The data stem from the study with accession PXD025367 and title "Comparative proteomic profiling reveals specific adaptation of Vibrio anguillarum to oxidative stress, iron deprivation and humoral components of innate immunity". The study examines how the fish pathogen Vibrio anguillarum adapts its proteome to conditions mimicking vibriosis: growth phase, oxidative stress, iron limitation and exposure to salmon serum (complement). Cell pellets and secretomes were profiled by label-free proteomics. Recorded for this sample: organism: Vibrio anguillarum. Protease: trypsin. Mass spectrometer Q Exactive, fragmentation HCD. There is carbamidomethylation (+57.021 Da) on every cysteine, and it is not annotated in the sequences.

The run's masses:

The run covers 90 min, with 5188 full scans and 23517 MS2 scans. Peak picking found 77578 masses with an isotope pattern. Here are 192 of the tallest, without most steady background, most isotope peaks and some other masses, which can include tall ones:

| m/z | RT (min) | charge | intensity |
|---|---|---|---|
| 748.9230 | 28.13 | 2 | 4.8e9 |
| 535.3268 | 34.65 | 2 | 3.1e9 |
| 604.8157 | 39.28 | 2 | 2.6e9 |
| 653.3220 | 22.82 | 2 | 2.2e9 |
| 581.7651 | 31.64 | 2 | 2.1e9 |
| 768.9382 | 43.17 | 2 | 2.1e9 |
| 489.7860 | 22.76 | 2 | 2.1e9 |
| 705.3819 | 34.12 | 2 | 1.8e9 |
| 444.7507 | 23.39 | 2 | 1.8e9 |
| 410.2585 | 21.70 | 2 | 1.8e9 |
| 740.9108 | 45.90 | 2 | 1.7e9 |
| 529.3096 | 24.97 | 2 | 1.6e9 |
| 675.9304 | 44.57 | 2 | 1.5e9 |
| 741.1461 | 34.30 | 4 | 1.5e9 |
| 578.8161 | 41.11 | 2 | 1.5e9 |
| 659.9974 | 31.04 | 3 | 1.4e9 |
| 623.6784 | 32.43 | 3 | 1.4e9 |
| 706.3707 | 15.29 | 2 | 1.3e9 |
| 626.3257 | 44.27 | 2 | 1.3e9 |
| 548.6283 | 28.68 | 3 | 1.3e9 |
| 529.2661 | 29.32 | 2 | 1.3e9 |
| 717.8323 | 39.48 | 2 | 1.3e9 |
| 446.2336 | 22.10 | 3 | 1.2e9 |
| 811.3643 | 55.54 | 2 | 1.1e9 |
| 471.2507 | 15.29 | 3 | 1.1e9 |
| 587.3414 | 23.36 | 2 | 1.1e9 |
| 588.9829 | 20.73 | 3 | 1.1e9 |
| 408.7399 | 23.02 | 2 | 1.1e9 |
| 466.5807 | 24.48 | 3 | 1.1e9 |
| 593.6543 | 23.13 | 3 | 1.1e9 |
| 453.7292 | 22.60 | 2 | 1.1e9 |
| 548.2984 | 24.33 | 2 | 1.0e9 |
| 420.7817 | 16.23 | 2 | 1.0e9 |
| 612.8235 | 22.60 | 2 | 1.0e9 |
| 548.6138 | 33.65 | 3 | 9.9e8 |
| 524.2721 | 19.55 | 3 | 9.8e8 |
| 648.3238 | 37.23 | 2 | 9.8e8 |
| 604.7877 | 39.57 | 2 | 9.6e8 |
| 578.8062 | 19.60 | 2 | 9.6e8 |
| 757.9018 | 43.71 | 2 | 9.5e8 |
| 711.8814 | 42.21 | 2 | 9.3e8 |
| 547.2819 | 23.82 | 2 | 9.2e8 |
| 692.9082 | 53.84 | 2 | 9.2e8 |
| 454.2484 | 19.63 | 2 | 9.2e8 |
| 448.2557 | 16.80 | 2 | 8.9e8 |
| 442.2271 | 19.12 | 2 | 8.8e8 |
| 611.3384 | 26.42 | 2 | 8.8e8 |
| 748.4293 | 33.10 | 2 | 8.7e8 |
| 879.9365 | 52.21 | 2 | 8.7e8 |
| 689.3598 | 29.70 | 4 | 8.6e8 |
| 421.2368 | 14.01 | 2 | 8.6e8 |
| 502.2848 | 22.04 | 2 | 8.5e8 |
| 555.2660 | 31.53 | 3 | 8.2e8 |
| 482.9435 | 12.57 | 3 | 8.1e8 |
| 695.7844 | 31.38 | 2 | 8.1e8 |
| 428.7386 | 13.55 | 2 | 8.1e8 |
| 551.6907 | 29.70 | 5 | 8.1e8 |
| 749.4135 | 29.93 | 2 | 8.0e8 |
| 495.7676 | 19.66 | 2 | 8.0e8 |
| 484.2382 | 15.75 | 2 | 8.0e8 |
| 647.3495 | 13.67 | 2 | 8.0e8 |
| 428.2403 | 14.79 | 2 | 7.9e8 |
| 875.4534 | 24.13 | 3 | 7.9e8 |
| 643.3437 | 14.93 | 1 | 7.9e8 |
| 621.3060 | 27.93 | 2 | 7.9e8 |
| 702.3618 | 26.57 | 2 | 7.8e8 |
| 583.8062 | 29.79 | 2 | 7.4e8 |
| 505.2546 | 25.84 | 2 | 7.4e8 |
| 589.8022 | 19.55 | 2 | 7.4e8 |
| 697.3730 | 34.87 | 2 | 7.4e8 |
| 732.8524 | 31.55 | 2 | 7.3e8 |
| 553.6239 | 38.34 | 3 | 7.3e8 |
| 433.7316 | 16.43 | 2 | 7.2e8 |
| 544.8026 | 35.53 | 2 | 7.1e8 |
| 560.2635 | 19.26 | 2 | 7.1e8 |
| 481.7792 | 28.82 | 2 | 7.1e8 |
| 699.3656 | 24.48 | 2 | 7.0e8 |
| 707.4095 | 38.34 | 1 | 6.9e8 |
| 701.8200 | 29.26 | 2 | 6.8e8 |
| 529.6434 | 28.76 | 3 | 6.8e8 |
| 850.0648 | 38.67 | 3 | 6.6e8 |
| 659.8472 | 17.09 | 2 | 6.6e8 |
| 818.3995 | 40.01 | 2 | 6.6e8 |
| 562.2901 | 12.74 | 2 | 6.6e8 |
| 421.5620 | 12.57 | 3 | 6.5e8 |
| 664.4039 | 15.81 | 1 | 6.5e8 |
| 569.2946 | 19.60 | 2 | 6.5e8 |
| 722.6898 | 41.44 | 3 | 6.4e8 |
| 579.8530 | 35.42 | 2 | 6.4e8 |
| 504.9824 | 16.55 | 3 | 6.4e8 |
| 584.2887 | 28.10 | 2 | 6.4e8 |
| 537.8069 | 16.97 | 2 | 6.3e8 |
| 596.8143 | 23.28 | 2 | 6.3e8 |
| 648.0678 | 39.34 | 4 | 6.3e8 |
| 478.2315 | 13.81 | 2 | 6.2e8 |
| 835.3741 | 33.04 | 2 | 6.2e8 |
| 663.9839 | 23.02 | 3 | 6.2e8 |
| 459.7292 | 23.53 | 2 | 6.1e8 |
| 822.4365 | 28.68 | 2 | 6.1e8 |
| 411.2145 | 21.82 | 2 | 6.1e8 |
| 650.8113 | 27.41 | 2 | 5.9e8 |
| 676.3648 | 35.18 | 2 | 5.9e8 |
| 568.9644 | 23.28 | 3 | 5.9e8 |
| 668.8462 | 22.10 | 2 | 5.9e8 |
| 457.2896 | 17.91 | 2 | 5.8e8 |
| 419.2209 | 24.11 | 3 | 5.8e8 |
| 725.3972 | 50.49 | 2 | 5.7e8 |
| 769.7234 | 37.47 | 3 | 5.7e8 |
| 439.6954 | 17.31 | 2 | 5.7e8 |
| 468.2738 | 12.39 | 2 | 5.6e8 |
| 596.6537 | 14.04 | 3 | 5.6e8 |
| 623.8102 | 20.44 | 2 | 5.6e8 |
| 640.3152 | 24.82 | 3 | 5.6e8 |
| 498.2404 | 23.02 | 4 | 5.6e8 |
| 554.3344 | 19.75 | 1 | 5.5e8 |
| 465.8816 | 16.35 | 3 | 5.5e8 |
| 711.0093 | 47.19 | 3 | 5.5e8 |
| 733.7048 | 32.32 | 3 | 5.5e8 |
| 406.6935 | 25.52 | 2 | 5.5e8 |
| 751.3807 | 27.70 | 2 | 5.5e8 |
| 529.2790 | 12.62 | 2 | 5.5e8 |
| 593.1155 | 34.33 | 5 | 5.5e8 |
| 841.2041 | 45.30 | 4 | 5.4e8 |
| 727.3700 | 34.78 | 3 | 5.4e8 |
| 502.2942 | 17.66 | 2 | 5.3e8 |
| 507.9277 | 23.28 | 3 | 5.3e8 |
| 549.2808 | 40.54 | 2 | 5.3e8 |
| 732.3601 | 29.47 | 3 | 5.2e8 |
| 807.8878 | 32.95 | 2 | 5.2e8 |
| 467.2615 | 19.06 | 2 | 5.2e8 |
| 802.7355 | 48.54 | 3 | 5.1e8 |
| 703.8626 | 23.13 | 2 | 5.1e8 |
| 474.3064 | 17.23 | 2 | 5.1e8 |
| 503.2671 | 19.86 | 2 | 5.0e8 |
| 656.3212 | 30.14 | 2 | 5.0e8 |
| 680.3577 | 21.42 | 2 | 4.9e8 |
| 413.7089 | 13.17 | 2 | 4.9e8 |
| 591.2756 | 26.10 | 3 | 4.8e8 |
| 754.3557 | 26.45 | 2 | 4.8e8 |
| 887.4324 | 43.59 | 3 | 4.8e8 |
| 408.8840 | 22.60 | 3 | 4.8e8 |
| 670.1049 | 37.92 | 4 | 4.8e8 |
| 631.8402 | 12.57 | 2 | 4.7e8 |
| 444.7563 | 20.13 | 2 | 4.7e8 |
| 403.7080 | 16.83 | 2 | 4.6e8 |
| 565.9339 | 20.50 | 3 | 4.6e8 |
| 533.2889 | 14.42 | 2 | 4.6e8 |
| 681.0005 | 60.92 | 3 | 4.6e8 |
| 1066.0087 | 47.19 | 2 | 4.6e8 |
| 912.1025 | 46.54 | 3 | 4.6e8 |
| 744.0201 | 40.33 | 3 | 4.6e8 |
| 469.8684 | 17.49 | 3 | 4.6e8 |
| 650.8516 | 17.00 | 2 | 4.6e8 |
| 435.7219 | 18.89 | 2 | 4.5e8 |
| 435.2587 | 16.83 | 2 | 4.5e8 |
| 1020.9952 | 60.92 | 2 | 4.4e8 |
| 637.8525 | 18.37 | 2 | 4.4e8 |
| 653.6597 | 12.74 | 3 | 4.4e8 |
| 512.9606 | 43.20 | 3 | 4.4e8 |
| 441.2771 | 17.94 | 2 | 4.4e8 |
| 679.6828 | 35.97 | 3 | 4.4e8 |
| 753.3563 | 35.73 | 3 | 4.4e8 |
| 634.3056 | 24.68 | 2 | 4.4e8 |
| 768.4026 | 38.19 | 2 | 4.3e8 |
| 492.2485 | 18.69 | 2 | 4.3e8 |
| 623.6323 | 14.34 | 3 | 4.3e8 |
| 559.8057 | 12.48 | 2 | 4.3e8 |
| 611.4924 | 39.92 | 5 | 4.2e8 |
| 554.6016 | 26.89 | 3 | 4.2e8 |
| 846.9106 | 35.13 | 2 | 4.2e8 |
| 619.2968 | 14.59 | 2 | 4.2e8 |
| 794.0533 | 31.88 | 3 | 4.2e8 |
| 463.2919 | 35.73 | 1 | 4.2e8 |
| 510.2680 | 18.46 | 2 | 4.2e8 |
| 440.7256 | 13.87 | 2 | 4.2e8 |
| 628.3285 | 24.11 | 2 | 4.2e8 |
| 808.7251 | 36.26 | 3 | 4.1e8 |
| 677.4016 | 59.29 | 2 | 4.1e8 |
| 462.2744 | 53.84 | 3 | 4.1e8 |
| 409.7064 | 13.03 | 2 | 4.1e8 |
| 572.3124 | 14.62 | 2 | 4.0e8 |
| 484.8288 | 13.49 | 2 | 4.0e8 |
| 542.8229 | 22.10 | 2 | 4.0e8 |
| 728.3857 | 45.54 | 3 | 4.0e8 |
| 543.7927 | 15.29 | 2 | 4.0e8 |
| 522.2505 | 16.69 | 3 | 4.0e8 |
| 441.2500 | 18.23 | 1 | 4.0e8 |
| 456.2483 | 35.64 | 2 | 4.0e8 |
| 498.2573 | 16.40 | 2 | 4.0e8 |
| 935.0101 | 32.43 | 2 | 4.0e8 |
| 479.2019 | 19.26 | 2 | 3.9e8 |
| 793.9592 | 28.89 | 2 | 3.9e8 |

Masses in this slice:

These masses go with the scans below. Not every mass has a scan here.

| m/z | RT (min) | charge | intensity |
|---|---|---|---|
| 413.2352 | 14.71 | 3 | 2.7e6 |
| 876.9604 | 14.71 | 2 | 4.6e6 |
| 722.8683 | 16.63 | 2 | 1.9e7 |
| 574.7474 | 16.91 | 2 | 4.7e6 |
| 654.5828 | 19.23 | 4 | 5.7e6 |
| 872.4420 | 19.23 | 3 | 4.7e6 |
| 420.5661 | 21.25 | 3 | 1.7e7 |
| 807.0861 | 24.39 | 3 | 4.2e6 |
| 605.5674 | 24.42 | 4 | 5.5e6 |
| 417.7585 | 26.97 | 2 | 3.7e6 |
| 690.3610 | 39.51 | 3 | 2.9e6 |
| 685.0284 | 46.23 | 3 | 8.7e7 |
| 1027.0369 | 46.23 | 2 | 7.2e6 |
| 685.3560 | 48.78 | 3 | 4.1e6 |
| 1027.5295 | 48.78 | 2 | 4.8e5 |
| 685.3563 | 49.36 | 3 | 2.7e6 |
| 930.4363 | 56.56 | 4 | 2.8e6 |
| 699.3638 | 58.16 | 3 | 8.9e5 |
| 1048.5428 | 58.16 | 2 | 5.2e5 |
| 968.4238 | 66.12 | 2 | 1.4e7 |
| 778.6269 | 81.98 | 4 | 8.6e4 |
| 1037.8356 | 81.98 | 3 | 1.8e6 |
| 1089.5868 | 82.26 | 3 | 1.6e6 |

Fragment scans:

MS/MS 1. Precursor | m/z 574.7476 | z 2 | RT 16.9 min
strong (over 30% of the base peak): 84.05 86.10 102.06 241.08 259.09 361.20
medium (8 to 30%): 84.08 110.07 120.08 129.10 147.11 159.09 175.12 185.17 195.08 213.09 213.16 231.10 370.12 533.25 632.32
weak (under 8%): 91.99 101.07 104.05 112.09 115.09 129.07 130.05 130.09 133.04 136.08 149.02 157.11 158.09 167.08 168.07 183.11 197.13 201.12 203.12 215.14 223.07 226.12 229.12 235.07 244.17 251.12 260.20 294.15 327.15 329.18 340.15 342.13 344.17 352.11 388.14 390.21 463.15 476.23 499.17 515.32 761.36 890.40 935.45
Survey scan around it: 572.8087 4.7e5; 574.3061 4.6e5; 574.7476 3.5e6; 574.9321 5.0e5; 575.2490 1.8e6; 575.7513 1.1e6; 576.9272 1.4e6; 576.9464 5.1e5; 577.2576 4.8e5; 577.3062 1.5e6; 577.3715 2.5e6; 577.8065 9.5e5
Top candidate: EEEEVGDWR (confidence 99%)
Peak labels: 84.05: imm(E-H2O), 102.06: a1, 112.09: imm(R-NH3), 157.11: y1-H2O, 158.09: y1-NH3, 159.09: imm(W), 175.12: y1, 201.12: EV-CO internal, 229.12: EV internal, 231.10: a2, 241.08: b2-H2O, 259.09: b2, 344.17: y2-NH3, 361.20: y2, 370.12: b3-H2O, 388.14: b3, 476.23: y3, 499.17: b4-H2O, 533.25: y4, 632.32: y5, 761.36: y6, 890.40: y7

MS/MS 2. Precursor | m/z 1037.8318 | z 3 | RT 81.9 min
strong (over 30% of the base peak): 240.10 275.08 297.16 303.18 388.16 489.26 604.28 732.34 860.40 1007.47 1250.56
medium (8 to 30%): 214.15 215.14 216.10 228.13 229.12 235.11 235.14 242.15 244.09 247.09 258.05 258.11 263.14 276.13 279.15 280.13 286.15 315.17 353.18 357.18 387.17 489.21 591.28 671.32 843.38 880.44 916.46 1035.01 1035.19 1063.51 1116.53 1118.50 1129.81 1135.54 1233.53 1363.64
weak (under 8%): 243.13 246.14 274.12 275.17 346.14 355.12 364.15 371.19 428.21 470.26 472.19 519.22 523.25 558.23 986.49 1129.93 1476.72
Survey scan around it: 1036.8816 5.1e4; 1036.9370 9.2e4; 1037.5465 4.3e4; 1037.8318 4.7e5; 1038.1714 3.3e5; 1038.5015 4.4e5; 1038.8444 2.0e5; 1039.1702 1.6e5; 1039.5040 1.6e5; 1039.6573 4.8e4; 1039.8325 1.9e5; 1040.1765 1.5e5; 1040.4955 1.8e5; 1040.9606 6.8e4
Top candidate: NCITSLNLEAYVEQLIDQFQQDWQR (confidence 99%)
Peak labels: 214.15: QL-CO internal, 215.14: IT internal, 216.10: DQ-CO internal, 228.13: LN internal, 229.12: VE internal, 235.11: AY internal, 235.14: YV-CO internal, 240.10: EQ-H2O internal, 242.15: QL internal, 243.13: LE internal, 244.09: DQ internal, 247.09: a2, 258.05: b2-NH3, 258.11: EQ internal, 263.14: YV internal, 274.12: CI internal, 275.08: b2, 276.13: QF internal, 286.15: y2-NH3, 297.16: SLN-H2O internal, 303.18: y2, 315.17: SLN internal, 346.14: EAY-H2O internal, 353.18: EQL-H2O internal, 357.18: NLE internal, 364.15: EAY internal, 371.19: EQL internal, 388.16: b3, 428.21: NLEA internal, 470.26: LNLE internal, 472.19: b4-NH3, 489.21: b4, 489.26: y3, 519.22: DQFQ internal, 558.23: b5-H2O, 604.28: y4, 671.32: b6-H2O, 732.34: y5, 843.38: y6-NH3, 860.40: y6, 916.46: b8, 1007.47: y7, 1116.53: b10, 1118.50: y8-NH3, 1233.53: y9-NH3, 1250.56: y9, 1363.64: y10, 1476.72: y11

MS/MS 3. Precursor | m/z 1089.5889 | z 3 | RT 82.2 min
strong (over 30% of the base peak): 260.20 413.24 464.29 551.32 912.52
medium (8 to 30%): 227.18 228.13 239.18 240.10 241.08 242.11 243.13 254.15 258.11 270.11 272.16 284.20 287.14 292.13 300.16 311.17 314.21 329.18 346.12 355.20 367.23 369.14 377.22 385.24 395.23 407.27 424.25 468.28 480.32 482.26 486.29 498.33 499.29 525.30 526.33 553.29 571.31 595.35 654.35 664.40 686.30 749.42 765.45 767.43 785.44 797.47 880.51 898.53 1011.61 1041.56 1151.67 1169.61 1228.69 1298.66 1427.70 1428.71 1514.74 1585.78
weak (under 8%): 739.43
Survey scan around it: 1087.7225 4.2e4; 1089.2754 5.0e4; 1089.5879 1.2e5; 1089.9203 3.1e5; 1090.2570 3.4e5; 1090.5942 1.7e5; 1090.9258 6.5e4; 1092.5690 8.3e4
Top candidate: LGLELSATLLTGLLNTAASEEQEFTISGFLK (confidence 99%)
Peak labels: 227.18: LL internal, 228.13: LN internal, 240.10: EQ-H2O internal, 243.13: LE internal, 254.15: LSA-H2O internal, 258.11: EQ internal, 260.20: y2, 272.16: LSA internal, 284.20: b3, 287.14: NTA internal, 292.13: SGF internal, 300.16: GLE internal, 311.17: LNT-H2O internal, 329.18: LNT internal, 346.12: SEE internal, 385.24: a4, 395.23: b4-H2O, 407.27: y3, 413.24: b4, 464.29: y4, 498.33: a5, 526.33: b5, 551.32: y5, 595.35: b6-H2O, 664.40: y6, 765.45: y7, 767.43: b8-H2O, 785.44: b8, 880.51: b9-H2O, 898.53: b9, 912.52: y8, 1011.61: b10, 1041.56: y9, 1151.67: b12-H2O, 1169.61: y10, 1298.66: y11, 1427.70: y12, 1428.71: y12 iso1, 1514.74: y13, 1585.78: y14

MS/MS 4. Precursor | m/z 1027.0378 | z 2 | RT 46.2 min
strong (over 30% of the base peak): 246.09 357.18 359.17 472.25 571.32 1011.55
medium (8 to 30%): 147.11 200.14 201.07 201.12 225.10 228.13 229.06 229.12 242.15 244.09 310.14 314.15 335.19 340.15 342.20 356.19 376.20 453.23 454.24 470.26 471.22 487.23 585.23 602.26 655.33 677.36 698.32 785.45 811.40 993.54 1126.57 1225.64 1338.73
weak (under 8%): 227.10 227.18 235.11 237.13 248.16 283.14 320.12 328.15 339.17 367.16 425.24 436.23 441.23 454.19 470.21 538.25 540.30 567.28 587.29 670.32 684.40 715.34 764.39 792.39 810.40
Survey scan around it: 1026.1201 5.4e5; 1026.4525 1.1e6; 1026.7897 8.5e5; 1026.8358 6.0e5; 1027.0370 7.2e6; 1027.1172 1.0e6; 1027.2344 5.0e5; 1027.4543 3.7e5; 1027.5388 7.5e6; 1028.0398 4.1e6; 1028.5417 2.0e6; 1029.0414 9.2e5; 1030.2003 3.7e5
Top candidate: MNLQDLLVDPETIVHSTK (confidence 99%)
Peak labels: 147.11: y1, 200.14: NL-CO internal, 201.12: DL-CO internal, 225.10: HS internal, 227.10: PE internal, 227.18: LL internal, 228.13: NL internal, 229.06: b2-NH3, 229.12: DL internal, 237.13: VH internal, 242.15: LQ internal, 244.09: QD internal, 246.09: b2, 248.16: y2, 310.14: PET-H2O internal, 328.15: PET internal, 335.19: y3, 342.20: DLL internal, 356.19: NLQ internal, 357.18: LQD internal, 359.17: b3, 425.24: LVDP internal, 441.23: PETI internal, 454.24: y4-H2O, 470.21: b4-NH3, 470.26: LQDL internal, 471.22: NLQD internal, 472.25: y4, 487.23: b4, 540.30: PETIV internal, 571.32: y5, 585.23: b5-NH3, 602.26: b5, 677.36: PETIVH internal, 684.40: y6, 698.32: b6-NH3, 715.34: b6, 785.45: y7, 811.40: b7-NH3, 993.54: y9-H2O, 1011.55: y9, 1126.57: y10, 1225.64: y11, 1338.73: y12

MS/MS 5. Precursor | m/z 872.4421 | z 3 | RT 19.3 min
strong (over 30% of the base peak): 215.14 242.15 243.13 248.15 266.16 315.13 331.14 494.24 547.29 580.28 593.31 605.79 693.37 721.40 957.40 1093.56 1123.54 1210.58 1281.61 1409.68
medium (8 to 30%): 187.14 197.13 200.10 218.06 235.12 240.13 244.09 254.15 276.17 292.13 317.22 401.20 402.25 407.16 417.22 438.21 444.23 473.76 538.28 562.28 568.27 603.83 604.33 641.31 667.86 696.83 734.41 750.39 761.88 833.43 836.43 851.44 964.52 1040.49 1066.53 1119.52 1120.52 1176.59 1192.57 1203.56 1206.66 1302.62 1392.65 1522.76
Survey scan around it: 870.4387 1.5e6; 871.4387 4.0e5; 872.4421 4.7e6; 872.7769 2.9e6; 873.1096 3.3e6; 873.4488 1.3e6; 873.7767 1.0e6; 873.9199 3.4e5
Top candidate: HKGDAAIGTLELQASGTEDKVSMTR (confidence 99%)
Peak labels: 187.14: TL-CO internal, 197.13: TL-H2O internal, 200.10: QA internal, 215.14: TL internal, 242.15: LQ internal, 243.13: LE internal, 244.09: GDA internal, 248.15: b2-H2O, 266.16: b2, 276.17: y2, 315.13: GDAA internal, 401.20: GTLE internal, 417.22: b9-H2O^2, 438.21: b4, 473.76: b10-H2O^2, 494.24: y4, 538.28: b11-H2O^2, 547.29: b11^2, 562.28: y10^2, 580.28: b6, 593.31: y5, 603.83: b12^2, 604.33: b12^2 iso1, 605.79: y11^2, 641.31: y12^2, 667.86: b13^2, 693.37: b7, 696.83: y13-NH3^2, 721.40: y6, 750.39: b8, 761.88: y14^2, 833.43: b9-H2O, 836.43: y7, 851.44: b9, 964.52: b10, 1066.53: y9, 1093.56: b11, 1123.54: y10, 1192.57: y11-H2O, 1206.66: b12, 1210.58: y11, 1281.61: y12, 1392.65: y13-NH3, 1409.68: y13, 1522.76: y14

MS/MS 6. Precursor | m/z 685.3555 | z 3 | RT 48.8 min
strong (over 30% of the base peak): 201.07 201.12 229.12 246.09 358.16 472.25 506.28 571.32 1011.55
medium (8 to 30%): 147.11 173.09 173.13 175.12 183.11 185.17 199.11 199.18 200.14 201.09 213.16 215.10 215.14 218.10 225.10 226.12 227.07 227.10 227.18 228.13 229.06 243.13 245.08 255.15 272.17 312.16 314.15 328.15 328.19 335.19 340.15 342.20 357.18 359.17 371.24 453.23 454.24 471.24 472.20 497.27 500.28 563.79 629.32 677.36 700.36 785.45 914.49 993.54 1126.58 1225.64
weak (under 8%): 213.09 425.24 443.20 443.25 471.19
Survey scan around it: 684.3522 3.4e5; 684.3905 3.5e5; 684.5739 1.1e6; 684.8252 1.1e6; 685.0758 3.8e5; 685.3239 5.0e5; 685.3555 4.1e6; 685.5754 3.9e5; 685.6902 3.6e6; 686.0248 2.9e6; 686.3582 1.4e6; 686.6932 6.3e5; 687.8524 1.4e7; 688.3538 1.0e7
Against scan 4, the neutral mass is about 0.98 Da heavier. Shared peaks include scan 4's y1, y3, y4, y5, y7, y9, y10 and y11.
Top candidate: MNLQ[Deamidated]DLLVDPETIVHSTK (confidence 90%); else MNLQDLLVDPETIVHSTK isolated at M+1 (confidence 5%)
Peak labels (first sequence): 147.11: y1, 185.17: LV-CO internal, 199.11: PE-CO internal, 199.18: LL-CO internal, 200.14: NL-CO internal, 201.12: DL-CO internal, 213.09: DP internal, 213.16: LV internal, 215.10: VD internal, 215.14: TI internal, 218.10: a2, 225.10: HS internal, 227.10: PE internal, 227.18: LL internal, 228.13: NL internal, 229.06: b2-NH3, 229.12: DL internal, 243.13: LQ[Deamidated] internal, 245.08: Q[Deamidated]D internal, 246.09: b2, 312.16: VDP internal, 328.15: PET internal, 328.19: LVD internal, 335.19: y3, 342.20: DLL internal, 357.18: NLQ[Deamidated] internal, 358.16: LQ[Deamidated]D internal, 359.17: b3, 425.24: LVDP internal, 443.25: ETIV internal, 454.24: y4-H2O, 471.19: b4-NH3, 471.24: LQ[Deamidated]DL internal, 472.20: NLQ[Deamidated]D internal, 472.25: y4, 497.27: y9-H2O^2, 506.28: y9^2, 563.79: y10^2, 571.32: y5, 677.36: PETIVH internal, 785.45: y7, 914.49: y8, 993.54: y9-H2O, 1011.55: y9, 1126.58: y10, 1225.64: y11

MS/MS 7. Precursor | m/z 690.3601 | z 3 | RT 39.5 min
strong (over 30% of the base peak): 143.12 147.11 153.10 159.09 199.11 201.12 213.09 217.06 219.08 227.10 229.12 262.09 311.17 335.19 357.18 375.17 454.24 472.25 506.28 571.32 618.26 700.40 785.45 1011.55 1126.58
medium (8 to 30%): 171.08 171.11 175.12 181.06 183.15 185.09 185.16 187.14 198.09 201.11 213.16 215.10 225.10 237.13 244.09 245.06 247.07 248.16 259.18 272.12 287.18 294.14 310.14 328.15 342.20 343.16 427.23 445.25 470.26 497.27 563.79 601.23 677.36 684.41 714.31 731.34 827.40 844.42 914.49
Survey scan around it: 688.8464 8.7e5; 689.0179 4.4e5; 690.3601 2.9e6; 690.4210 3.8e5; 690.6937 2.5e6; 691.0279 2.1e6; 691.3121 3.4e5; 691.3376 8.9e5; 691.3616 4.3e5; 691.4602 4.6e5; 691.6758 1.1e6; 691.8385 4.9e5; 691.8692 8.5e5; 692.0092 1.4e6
Compared with scan 4, this peptide measures about 16.00 Da heavier. The peaks in common include scan 4's y2, y3, y4, y5, y6, y7, y9 and y10. Moved by the same mass: that scan's b2 to 262.09, b3 to 375.17, b5 to 618.26, b6 to 731.34.
Top candidate: M[Oxidation]NLQDLLVDPETIVHSTK (confidence 99%)
Peak labels: 147.11: y1, 185.09: DP-CO internal, 185.16: LV-CO internal, 198.09: b2-CH4SO, 199.11: PE-CO internal, 201.12: DL-CO internal, 213.09: DP internal, 213.16: LV internal, 215.10: VD internal, 225.10: HS internal, 227.10: PE internal, 229.12: DL internal, 237.13: VH internal, 244.09: QD internal, 245.06: b2-NH3, 248.16: y2, 262.09: b2, 310.14: PET-H2O internal, 311.17: b3-CH4SO, 328.15: PET internal, 335.19: y3, 342.20: DLL internal, 357.18: LQD internal, 375.17: b3, 454.24: y4-H2O, 470.26: LQDL internal, 472.25: y4, 497.27: y9-H2O^2, 506.28: y9^2, 563.79: y10^2, 571.32: y5, 601.23: b5-NH3, 618.26: b5, 677.36: PETIVH internal, 684.41: y6, 714.31: b6-NH3, 731.34: b6, 785.45: y7, 827.40: b7-NH3, 844.42: b7, 914.49: y8, 1011.55: y9, 1126.58: y10

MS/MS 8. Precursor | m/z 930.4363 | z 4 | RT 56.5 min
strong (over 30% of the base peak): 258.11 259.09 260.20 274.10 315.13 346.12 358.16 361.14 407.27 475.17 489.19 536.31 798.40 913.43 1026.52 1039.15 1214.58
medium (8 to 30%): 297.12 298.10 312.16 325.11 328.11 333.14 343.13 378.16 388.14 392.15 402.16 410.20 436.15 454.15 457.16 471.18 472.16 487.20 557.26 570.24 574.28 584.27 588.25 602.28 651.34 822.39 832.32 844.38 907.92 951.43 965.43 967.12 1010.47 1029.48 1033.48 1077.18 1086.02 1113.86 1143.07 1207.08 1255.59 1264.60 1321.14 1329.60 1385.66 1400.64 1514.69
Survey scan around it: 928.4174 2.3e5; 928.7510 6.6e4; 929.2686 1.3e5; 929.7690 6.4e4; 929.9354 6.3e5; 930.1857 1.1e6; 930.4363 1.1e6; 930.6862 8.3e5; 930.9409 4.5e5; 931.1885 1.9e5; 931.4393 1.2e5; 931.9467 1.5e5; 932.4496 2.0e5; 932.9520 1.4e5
Top candidate: SSGEQISEEEIDELLKDGDKNADGMLDFDEFLK isolated at M+2 (confidence 99%)
Peak labels: 258.11: EQ internal, 259.09: EE internal, 260.20: y2, 274.10: SGE internal, 297.12: GEQ-H2O internal, 315.13: GEQ internal, 328.11: SEE-H2O internal, 333.14: a4, 343.13: b4-H2O, 346.12: SEE internal, 358.16: EID internal, 361.14: b4, 388.14: EEE internal, 392.15: FDE internal, 402.16: SGEQ internal, 407.27: y3, 471.18: b5-H2O, 472.16: b5-NH3, 475.17: SEEE internal, 487.20: EEID internal, 489.19: b5, 536.31: y4, 574.28: a6, 584.27: b6-H2O, 602.28: b6, 651.34: y5, 798.40: y6, 907.92: y16^2, 913.43: y7, 965.43: y17^2, 967.12: y25^3, 1026.52: y8, 1029.48: y18^2, 1039.15: y27^3, 1086.02: y19^2, 1207.08: y21^2, 1214.58: y10, 1255.59: y22-H2O^2, 1264.60: y22^2, 1321.14: y23^2, 1329.60: y11, 1385.66: y24^2, 1400.64: y12, 1514.69: y13

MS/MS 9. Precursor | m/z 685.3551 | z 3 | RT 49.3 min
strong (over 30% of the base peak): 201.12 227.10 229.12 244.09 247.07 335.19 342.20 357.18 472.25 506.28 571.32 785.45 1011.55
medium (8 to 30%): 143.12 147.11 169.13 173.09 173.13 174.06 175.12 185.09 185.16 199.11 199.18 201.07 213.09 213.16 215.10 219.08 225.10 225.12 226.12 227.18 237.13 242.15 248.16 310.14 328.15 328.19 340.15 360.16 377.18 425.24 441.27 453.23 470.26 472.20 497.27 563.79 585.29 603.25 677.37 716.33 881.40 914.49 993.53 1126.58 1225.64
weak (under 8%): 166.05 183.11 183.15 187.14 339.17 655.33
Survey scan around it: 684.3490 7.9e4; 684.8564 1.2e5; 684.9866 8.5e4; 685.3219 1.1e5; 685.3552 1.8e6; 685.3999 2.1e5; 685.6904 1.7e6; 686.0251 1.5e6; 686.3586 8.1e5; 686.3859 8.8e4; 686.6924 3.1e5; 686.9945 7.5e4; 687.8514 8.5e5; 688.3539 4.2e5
The same precursor as scan 6. A modification may sit on another residue here, which would move the fragments between the two sites. Recurring here: scan 6's y5, y7, y8, y9, y9^2, y10, y10^2 and y11.
Top candidate: MN[Deamidated]LQDLLVDPETIVHSTK (confidence 98%)
Peak labels: 147.11: y1, 185.09: DP-CO internal, 185.16: LV-CO internal, 199.11: PE-CO internal, 199.18: LL-CO internal, 201.12: N[Deamidated]L-CO internal, 213.09: DP internal, 213.16: LV internal, 215.10: VD internal, 219.08: a2, 225.10: HS internal, 227.10: PE internal, 227.18: LL internal, 229.12: N[Deamidated]L internal, 237.13: VH internal, 242.15: LQ internal, 244.09: QD internal, 247.07: b2, 248.16: y2, 310.14: PET-H2O internal, 328.15: PET internal, 328.19: LVD internal, 335.19: y3, 342.20: DLL internal, 357.18: N[Deamidated]LQ internal, 360.16: b3, 425.24: LVDP internal, 441.27: DLLV internal, 470.26: LQDL internal, 472.20: N[Deamidated]LQD internal, 472.25: y4, 497.27: y9-H2O^2, 506.28: y9^2, 563.79: y10^2, 571.32: y5, 603.25: b5, 677.37: PETIVH internal, 716.33: b6, 785.45: y7, 914.49: y8, 993.53: y9-H2O, 1011.55: y9, 1126.58: y10, 1225.64: y11

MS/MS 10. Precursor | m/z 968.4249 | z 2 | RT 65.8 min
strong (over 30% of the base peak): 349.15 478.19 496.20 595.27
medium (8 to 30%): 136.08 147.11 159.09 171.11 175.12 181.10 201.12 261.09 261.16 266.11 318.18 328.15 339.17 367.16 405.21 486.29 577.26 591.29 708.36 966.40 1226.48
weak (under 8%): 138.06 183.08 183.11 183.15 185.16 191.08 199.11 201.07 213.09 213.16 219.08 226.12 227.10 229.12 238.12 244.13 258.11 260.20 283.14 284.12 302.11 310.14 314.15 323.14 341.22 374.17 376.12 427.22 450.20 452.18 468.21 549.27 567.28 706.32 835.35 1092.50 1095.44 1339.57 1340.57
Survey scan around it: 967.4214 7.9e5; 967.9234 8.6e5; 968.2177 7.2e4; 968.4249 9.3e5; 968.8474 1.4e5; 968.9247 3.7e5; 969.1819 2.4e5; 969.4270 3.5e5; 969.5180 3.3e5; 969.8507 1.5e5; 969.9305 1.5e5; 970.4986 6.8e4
Top candidate: MSISDFYCDVVSELDR (confidence 40%); else MSLSDFYCDVVSELDR (confidence 20%); else something unlisted (confidence 40%)
Peak labels (first sequence): 136.08: imm(Y), 175.12: y1, 191.08: a2, 201.07: b2-H2O, 219.08: b2, 314.15: b3-H2O, 1092.50: y9

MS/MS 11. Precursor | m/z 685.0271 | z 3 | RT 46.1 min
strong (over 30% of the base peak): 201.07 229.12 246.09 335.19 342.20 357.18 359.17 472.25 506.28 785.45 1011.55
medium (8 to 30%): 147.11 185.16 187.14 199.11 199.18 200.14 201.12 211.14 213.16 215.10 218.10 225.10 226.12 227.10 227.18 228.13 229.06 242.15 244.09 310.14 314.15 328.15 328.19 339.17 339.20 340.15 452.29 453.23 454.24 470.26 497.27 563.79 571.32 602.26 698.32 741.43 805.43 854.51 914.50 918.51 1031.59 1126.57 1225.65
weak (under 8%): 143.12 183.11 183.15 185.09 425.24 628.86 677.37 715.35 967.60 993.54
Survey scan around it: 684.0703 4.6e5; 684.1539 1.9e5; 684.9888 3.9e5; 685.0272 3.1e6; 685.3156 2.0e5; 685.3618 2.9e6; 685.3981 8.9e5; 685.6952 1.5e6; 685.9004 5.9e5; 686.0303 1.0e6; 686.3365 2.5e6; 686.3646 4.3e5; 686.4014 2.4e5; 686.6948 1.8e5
The same neutral mass as scan 4, at another charge and at about the same time. The peaks in common include that scan's y1, y3, y4, y5, y7, y9, y10 and y11.
Top candidate: MNLQDLLVDPETIVHSTK (confidence 99%)
Peak labels: 147.11: y1, 185.16: LV-CO internal, 199.11: PE-CO internal, 199.18: LL-CO internal, 200.14: NL-CO internal, 201.12: DL-CO internal, 213.16: LV internal, 215.10: VD internal, 218.10: a2, 225.10: HS internal, 227.10: PE internal, 227.18: LL internal, 228.13: NL internal, 229.06: b2-NH3, 229.12: DL internal, 242.15: LQ internal, 244.09: QD internal, 246.09: b2, 310.14: PET-H2O internal, 328.15: PET internal, 328.19: LVD internal, 335.19: y3, 342.20: DLL internal, 357.18: LQD internal, 359.17: b3, 425.24: LVDP internal, 454.24: y4-H2O, 470.26: LQDL internal, 472.25: y4, 497.27: y9-H2O^2, 506.28: y9^2, 563.79: y10^2, 571.32: y5, 602.26: b5, 677.37: PETIVH internal, 698.32: b6-NH3, 715.35: b6, 785.45: y7, 914.50: y8, 993.54: y9-H2O, 1011.55: y9, 1126.57: y10, 1225.65: y11

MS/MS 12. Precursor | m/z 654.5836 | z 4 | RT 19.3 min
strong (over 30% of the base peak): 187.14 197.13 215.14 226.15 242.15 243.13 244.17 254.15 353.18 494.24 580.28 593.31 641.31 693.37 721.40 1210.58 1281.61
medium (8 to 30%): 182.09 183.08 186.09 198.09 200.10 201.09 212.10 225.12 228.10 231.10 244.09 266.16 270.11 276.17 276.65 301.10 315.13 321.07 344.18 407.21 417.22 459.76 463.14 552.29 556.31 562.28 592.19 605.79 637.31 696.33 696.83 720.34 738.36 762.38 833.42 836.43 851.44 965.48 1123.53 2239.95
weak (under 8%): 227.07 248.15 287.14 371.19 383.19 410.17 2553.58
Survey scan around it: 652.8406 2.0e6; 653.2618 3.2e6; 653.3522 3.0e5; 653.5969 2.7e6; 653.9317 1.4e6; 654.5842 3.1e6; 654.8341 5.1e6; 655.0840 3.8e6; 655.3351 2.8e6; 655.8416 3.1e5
The same neutral mass as scan 5, at another charge and at about the same time. Shared peaks include scan 5's y6, y7, y10, y10^2, y11, y11^2, y12 and y12^2.
Top candidate: HKGDAAIGTLELQASGTEDKVSMTR (confidence 99%)
Peak labels: 187.14: TL-CO internal, 197.13: TL-H2O internal, 200.10: QA internal, 215.14: TL internal, 225.12: LE-H2O internal, 231.10: TE internal, 242.15: LQ internal, 243.13: LE internal, 244.09: GDA internal, 248.15: b2-H2O, 266.16: b2, 276.17: y2, 287.14: QAS internal, 315.13: GDAA internal, 344.18: TLE internal, 353.18: ELQ-H2O internal, 371.19: ELQ internal, 407.21: y3, 417.22: b9-H2O^2, 494.24: y4, 552.29: a6, 562.28: y10^2, 580.28: b6, 593.31: y5, 605.79: y11^2, 641.31: y12^2, 693.37: b7, 696.33: y13-H2O^2, 696.83: y13-NH3^2, 721.40: y6, 833.42: b9-H2O, 836.43: y7, 851.44: b9, 965.48: y8, 1123.53: y10, 1210.58: y11, 1281.61: y12

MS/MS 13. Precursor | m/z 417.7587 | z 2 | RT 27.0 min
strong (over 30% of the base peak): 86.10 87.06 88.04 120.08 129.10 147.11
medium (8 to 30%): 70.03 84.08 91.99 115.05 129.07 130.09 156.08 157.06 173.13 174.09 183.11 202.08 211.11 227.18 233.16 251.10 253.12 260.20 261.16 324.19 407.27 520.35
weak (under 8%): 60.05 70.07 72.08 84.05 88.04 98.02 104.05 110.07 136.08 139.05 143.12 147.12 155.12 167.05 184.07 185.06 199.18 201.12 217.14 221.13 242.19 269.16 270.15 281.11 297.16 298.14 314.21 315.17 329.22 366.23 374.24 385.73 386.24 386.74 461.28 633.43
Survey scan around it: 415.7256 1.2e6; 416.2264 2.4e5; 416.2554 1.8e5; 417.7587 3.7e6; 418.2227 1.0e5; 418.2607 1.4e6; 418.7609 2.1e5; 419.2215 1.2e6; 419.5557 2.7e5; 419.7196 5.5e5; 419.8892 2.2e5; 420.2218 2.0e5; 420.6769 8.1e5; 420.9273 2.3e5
Top candidate: NSLLFIK (confidence 99%)
Peak labels: 60.05: imm(S), 84.08: imm(K-NH3), 86.10: imm(L/I), 87.06: a1, 120.08: imm(F), 129.10: y1-H2O, 130.09: y1-NH3, 147.11: y1, 173.13: SL-CO internal, 174.09: a2, 183.11: SL-H2O internal, 184.07: b2-H2O, 185.06: b2-NH3, 199.18: LL-CO internal, 201.12: SL internal, 202.08: b2, 227.18: LL internal, 233.16: LF-CO internal, 242.19: y2-H2O, 260.20: y2, 261.16: LF internal, 297.16: b3-H2O, 298.14: b3-NH3, 314.21: SLL internal, 315.17: b3, 374.24: LLF internal, 407.27: y3, 461.28: SLLF internal, 520.35: y4, 633.43: y5

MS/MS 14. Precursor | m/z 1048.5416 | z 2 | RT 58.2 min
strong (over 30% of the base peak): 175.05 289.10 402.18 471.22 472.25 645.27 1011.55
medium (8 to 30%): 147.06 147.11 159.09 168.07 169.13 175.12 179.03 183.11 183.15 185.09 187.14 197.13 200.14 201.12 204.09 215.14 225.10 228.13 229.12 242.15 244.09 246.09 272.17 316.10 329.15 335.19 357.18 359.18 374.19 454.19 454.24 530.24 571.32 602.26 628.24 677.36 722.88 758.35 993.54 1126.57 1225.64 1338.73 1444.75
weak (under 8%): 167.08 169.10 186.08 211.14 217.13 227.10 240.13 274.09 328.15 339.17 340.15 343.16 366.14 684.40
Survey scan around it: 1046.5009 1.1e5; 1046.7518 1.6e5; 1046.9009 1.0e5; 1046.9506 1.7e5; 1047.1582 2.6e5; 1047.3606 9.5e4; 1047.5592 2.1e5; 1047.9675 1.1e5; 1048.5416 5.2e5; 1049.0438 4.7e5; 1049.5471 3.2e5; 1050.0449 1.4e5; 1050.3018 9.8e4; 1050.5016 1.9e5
Compared with scan 4, this peptide measures about 43.01 Da heavier. Recurring here: that scan's y3, y4, y5, y6, y9, y10, y11 and y12. Shifted by that mass: that scan's b2 to 289.10, b3 to 402.18, b4 to 530.24, b5 to 645.27, b6 to 758.35.
Top candidate: [Carbamyl]-MNLQDLLVDPETIVHSTK (confidence 90%)
Peak labels: 147.06: a1, 147.11: y1, 175.05: b1, 187.14: TI-CO internal, 197.13: TI-H2O internal, 200.14: NL-CO internal, 201.12: DL-CO internal, 215.14: TI internal, 225.10: HS internal, 227.10: PE internal, 228.13: NL internal, 229.12: DL internal, 242.15: LQ internal, 244.09: QD internal, 289.10: b2, 328.15: PET internal, 335.19: y3, 357.18: LQD internal, 374.19: a3, 402.18: b3, 454.24: y4-H2O, 471.22: NLQD internal, 472.25: y4, 530.24: b4, 571.32: y5, 628.24: b5-NH3, 645.27: b5, 677.36: PETIVH internal, 684.40: y6, 758.35: b6, 993.54: y9-H2O, 1011.55: y9, 1126.57: y10, 1225.64: y11, 1338.73: y12

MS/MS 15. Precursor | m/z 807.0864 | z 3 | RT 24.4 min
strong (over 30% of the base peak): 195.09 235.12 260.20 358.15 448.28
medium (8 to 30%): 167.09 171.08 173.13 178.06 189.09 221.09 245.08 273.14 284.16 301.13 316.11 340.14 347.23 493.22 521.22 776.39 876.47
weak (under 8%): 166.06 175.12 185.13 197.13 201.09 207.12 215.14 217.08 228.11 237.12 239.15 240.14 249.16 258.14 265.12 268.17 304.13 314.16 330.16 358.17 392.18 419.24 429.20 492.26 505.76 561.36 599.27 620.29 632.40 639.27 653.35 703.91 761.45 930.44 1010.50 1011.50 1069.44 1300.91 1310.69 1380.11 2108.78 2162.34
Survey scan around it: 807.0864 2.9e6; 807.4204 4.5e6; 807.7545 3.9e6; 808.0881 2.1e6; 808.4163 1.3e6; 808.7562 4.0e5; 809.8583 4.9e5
Top candidate: YGHYVRPHVGTYLDEAITSIK (confidence 99%)
Peak labels: 167.09: GH-CO internal, 171.08: TS-H2O internal, 185.13: AI internal, 189.09: TS internal, 195.09: GH internal, 197.13: IT-H2O internal, 201.09: EA internal, 207.12: PH-CO internal, 215.14: IT internal, 217.08: DE-CO internal, 221.09: b2, 235.12: PH internal, 237.12: TY-CO internal, 240.14: VGT-H2O internal, 245.08: DE internal, 258.14: VGT internal, 260.20: y2, 265.12: TY internal, 273.14: HY-CO internal, 301.13: HY internal, 316.11: DEA internal, 330.16: a3, 340.14: b3-H2O, 347.23: y3, 358.15: b3, 392.18: YLD internal, 419.24: YVR internal, 429.20: LDEA internal, 448.28: y4, 492.26: PHVGT internal, 493.22: a4, 505.76: b8^2, 521.22: b4, 561.36: y5, 620.29: b5, 632.40: y6, 761.45: y7, 776.39: b6, 876.47: y8, 1010.50: b8, 1011.50: b8 iso1, 1310.69: y12

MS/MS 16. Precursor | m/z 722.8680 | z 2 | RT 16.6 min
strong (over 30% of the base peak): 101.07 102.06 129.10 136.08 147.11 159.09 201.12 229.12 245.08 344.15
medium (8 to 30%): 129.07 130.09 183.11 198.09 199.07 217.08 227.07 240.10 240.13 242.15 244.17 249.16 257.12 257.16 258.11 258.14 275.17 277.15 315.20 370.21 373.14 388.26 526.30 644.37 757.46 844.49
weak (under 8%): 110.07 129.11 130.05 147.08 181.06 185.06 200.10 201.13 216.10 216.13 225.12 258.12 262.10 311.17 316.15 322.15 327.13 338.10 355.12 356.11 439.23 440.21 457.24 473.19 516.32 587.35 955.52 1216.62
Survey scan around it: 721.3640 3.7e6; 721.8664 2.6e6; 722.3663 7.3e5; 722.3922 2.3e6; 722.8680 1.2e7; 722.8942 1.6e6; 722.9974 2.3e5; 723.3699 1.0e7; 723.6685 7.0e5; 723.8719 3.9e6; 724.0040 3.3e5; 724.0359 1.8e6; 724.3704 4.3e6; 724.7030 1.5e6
Top candidate: VEDEQSLGAQLQK (confidence 99%)
Peak labels: 101.07: imm(Q), 102.06: imm(E), 129.07: GA internal, 129.10: y1-H2O, 130.09: y1-NH3, 147.11: y1, 198.09: QS-H2O internal, 200.10: AQ internal, 201.12: a2, 216.10: QS internal, 217.08: ED-CO internal, 227.07: ED-H2O internal, 229.12: b2, 240.10: EQ-H2O internal, 242.15: QL internal, 245.08: ED internal, 257.12: GAQ internal, 257.16: y2-H2O, 258.11: EQ internal, 258.14: y2-NH3, 275.17: y2, 316.15: a3, 344.15: b3, 355.12: DEQ-H2O internal, 370.21: QLQ internal, 373.14: DEQ internal, 388.26: y3, 473.19: b4, 516.32: y4, 587.35: y5, 644.37: y6, 757.46: y7, 844.49: y8, 955.52: y9-NH3, 1216.62: y11

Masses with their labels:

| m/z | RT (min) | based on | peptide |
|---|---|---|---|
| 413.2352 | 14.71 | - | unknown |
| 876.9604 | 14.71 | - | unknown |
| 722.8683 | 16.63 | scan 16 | VEDEQSLGAQLQK |
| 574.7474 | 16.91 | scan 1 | EEEEVGDWR |
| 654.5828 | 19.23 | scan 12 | HKGDAAIGTLELQASGTEDKVSMTR |
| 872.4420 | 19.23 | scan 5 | HKGDAAIGTLELQASGTEDKVSMTR |
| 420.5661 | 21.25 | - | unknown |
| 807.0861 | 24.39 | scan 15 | YGHYVRPHVGTYLDEAITSIK |
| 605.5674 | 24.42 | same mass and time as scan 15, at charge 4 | YGHYVRPHVGTYLDEAITSIK |
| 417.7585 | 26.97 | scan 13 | NSLLFIK |
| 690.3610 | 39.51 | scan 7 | M[Oxidation]NLQDLLVDPETIVHSTK |
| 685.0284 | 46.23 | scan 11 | MNLQDLLVDPETIVHSTK |
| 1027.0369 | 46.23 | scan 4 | MNLQDLLVDPETIVHSTK |
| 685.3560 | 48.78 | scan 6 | MNLQ[Deamidated]DLLVDPETIVHSTK |
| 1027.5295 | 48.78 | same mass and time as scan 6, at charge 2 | MNLQ[Deamidated]DLLVDPETIVHSTK |
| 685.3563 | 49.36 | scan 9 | MN[Deamidated]LQDLLVDPETIVHSTK |
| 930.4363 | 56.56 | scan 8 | SSGEQISEEEIDELLKDGDKNADGMLDFDEFLK isolated at M+2 |
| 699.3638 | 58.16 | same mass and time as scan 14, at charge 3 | [Carbamyl]-MNLQDLLVDPETIVHSTK |
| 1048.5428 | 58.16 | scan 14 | [Carbamyl]-MNLQDLLVDPETIVHSTK |
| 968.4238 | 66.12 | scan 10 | MSISDFYCDVVSELDR (only a guess) |
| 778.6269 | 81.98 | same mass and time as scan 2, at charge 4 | NCITSLNLEAYVEQLIDQFQQDWQR |
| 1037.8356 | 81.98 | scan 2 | NCITSLNLEAYVEQLIDQFQQDWQR |
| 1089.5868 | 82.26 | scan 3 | LGLELSATLLTGLLNTAASEEQEFTISGFLK |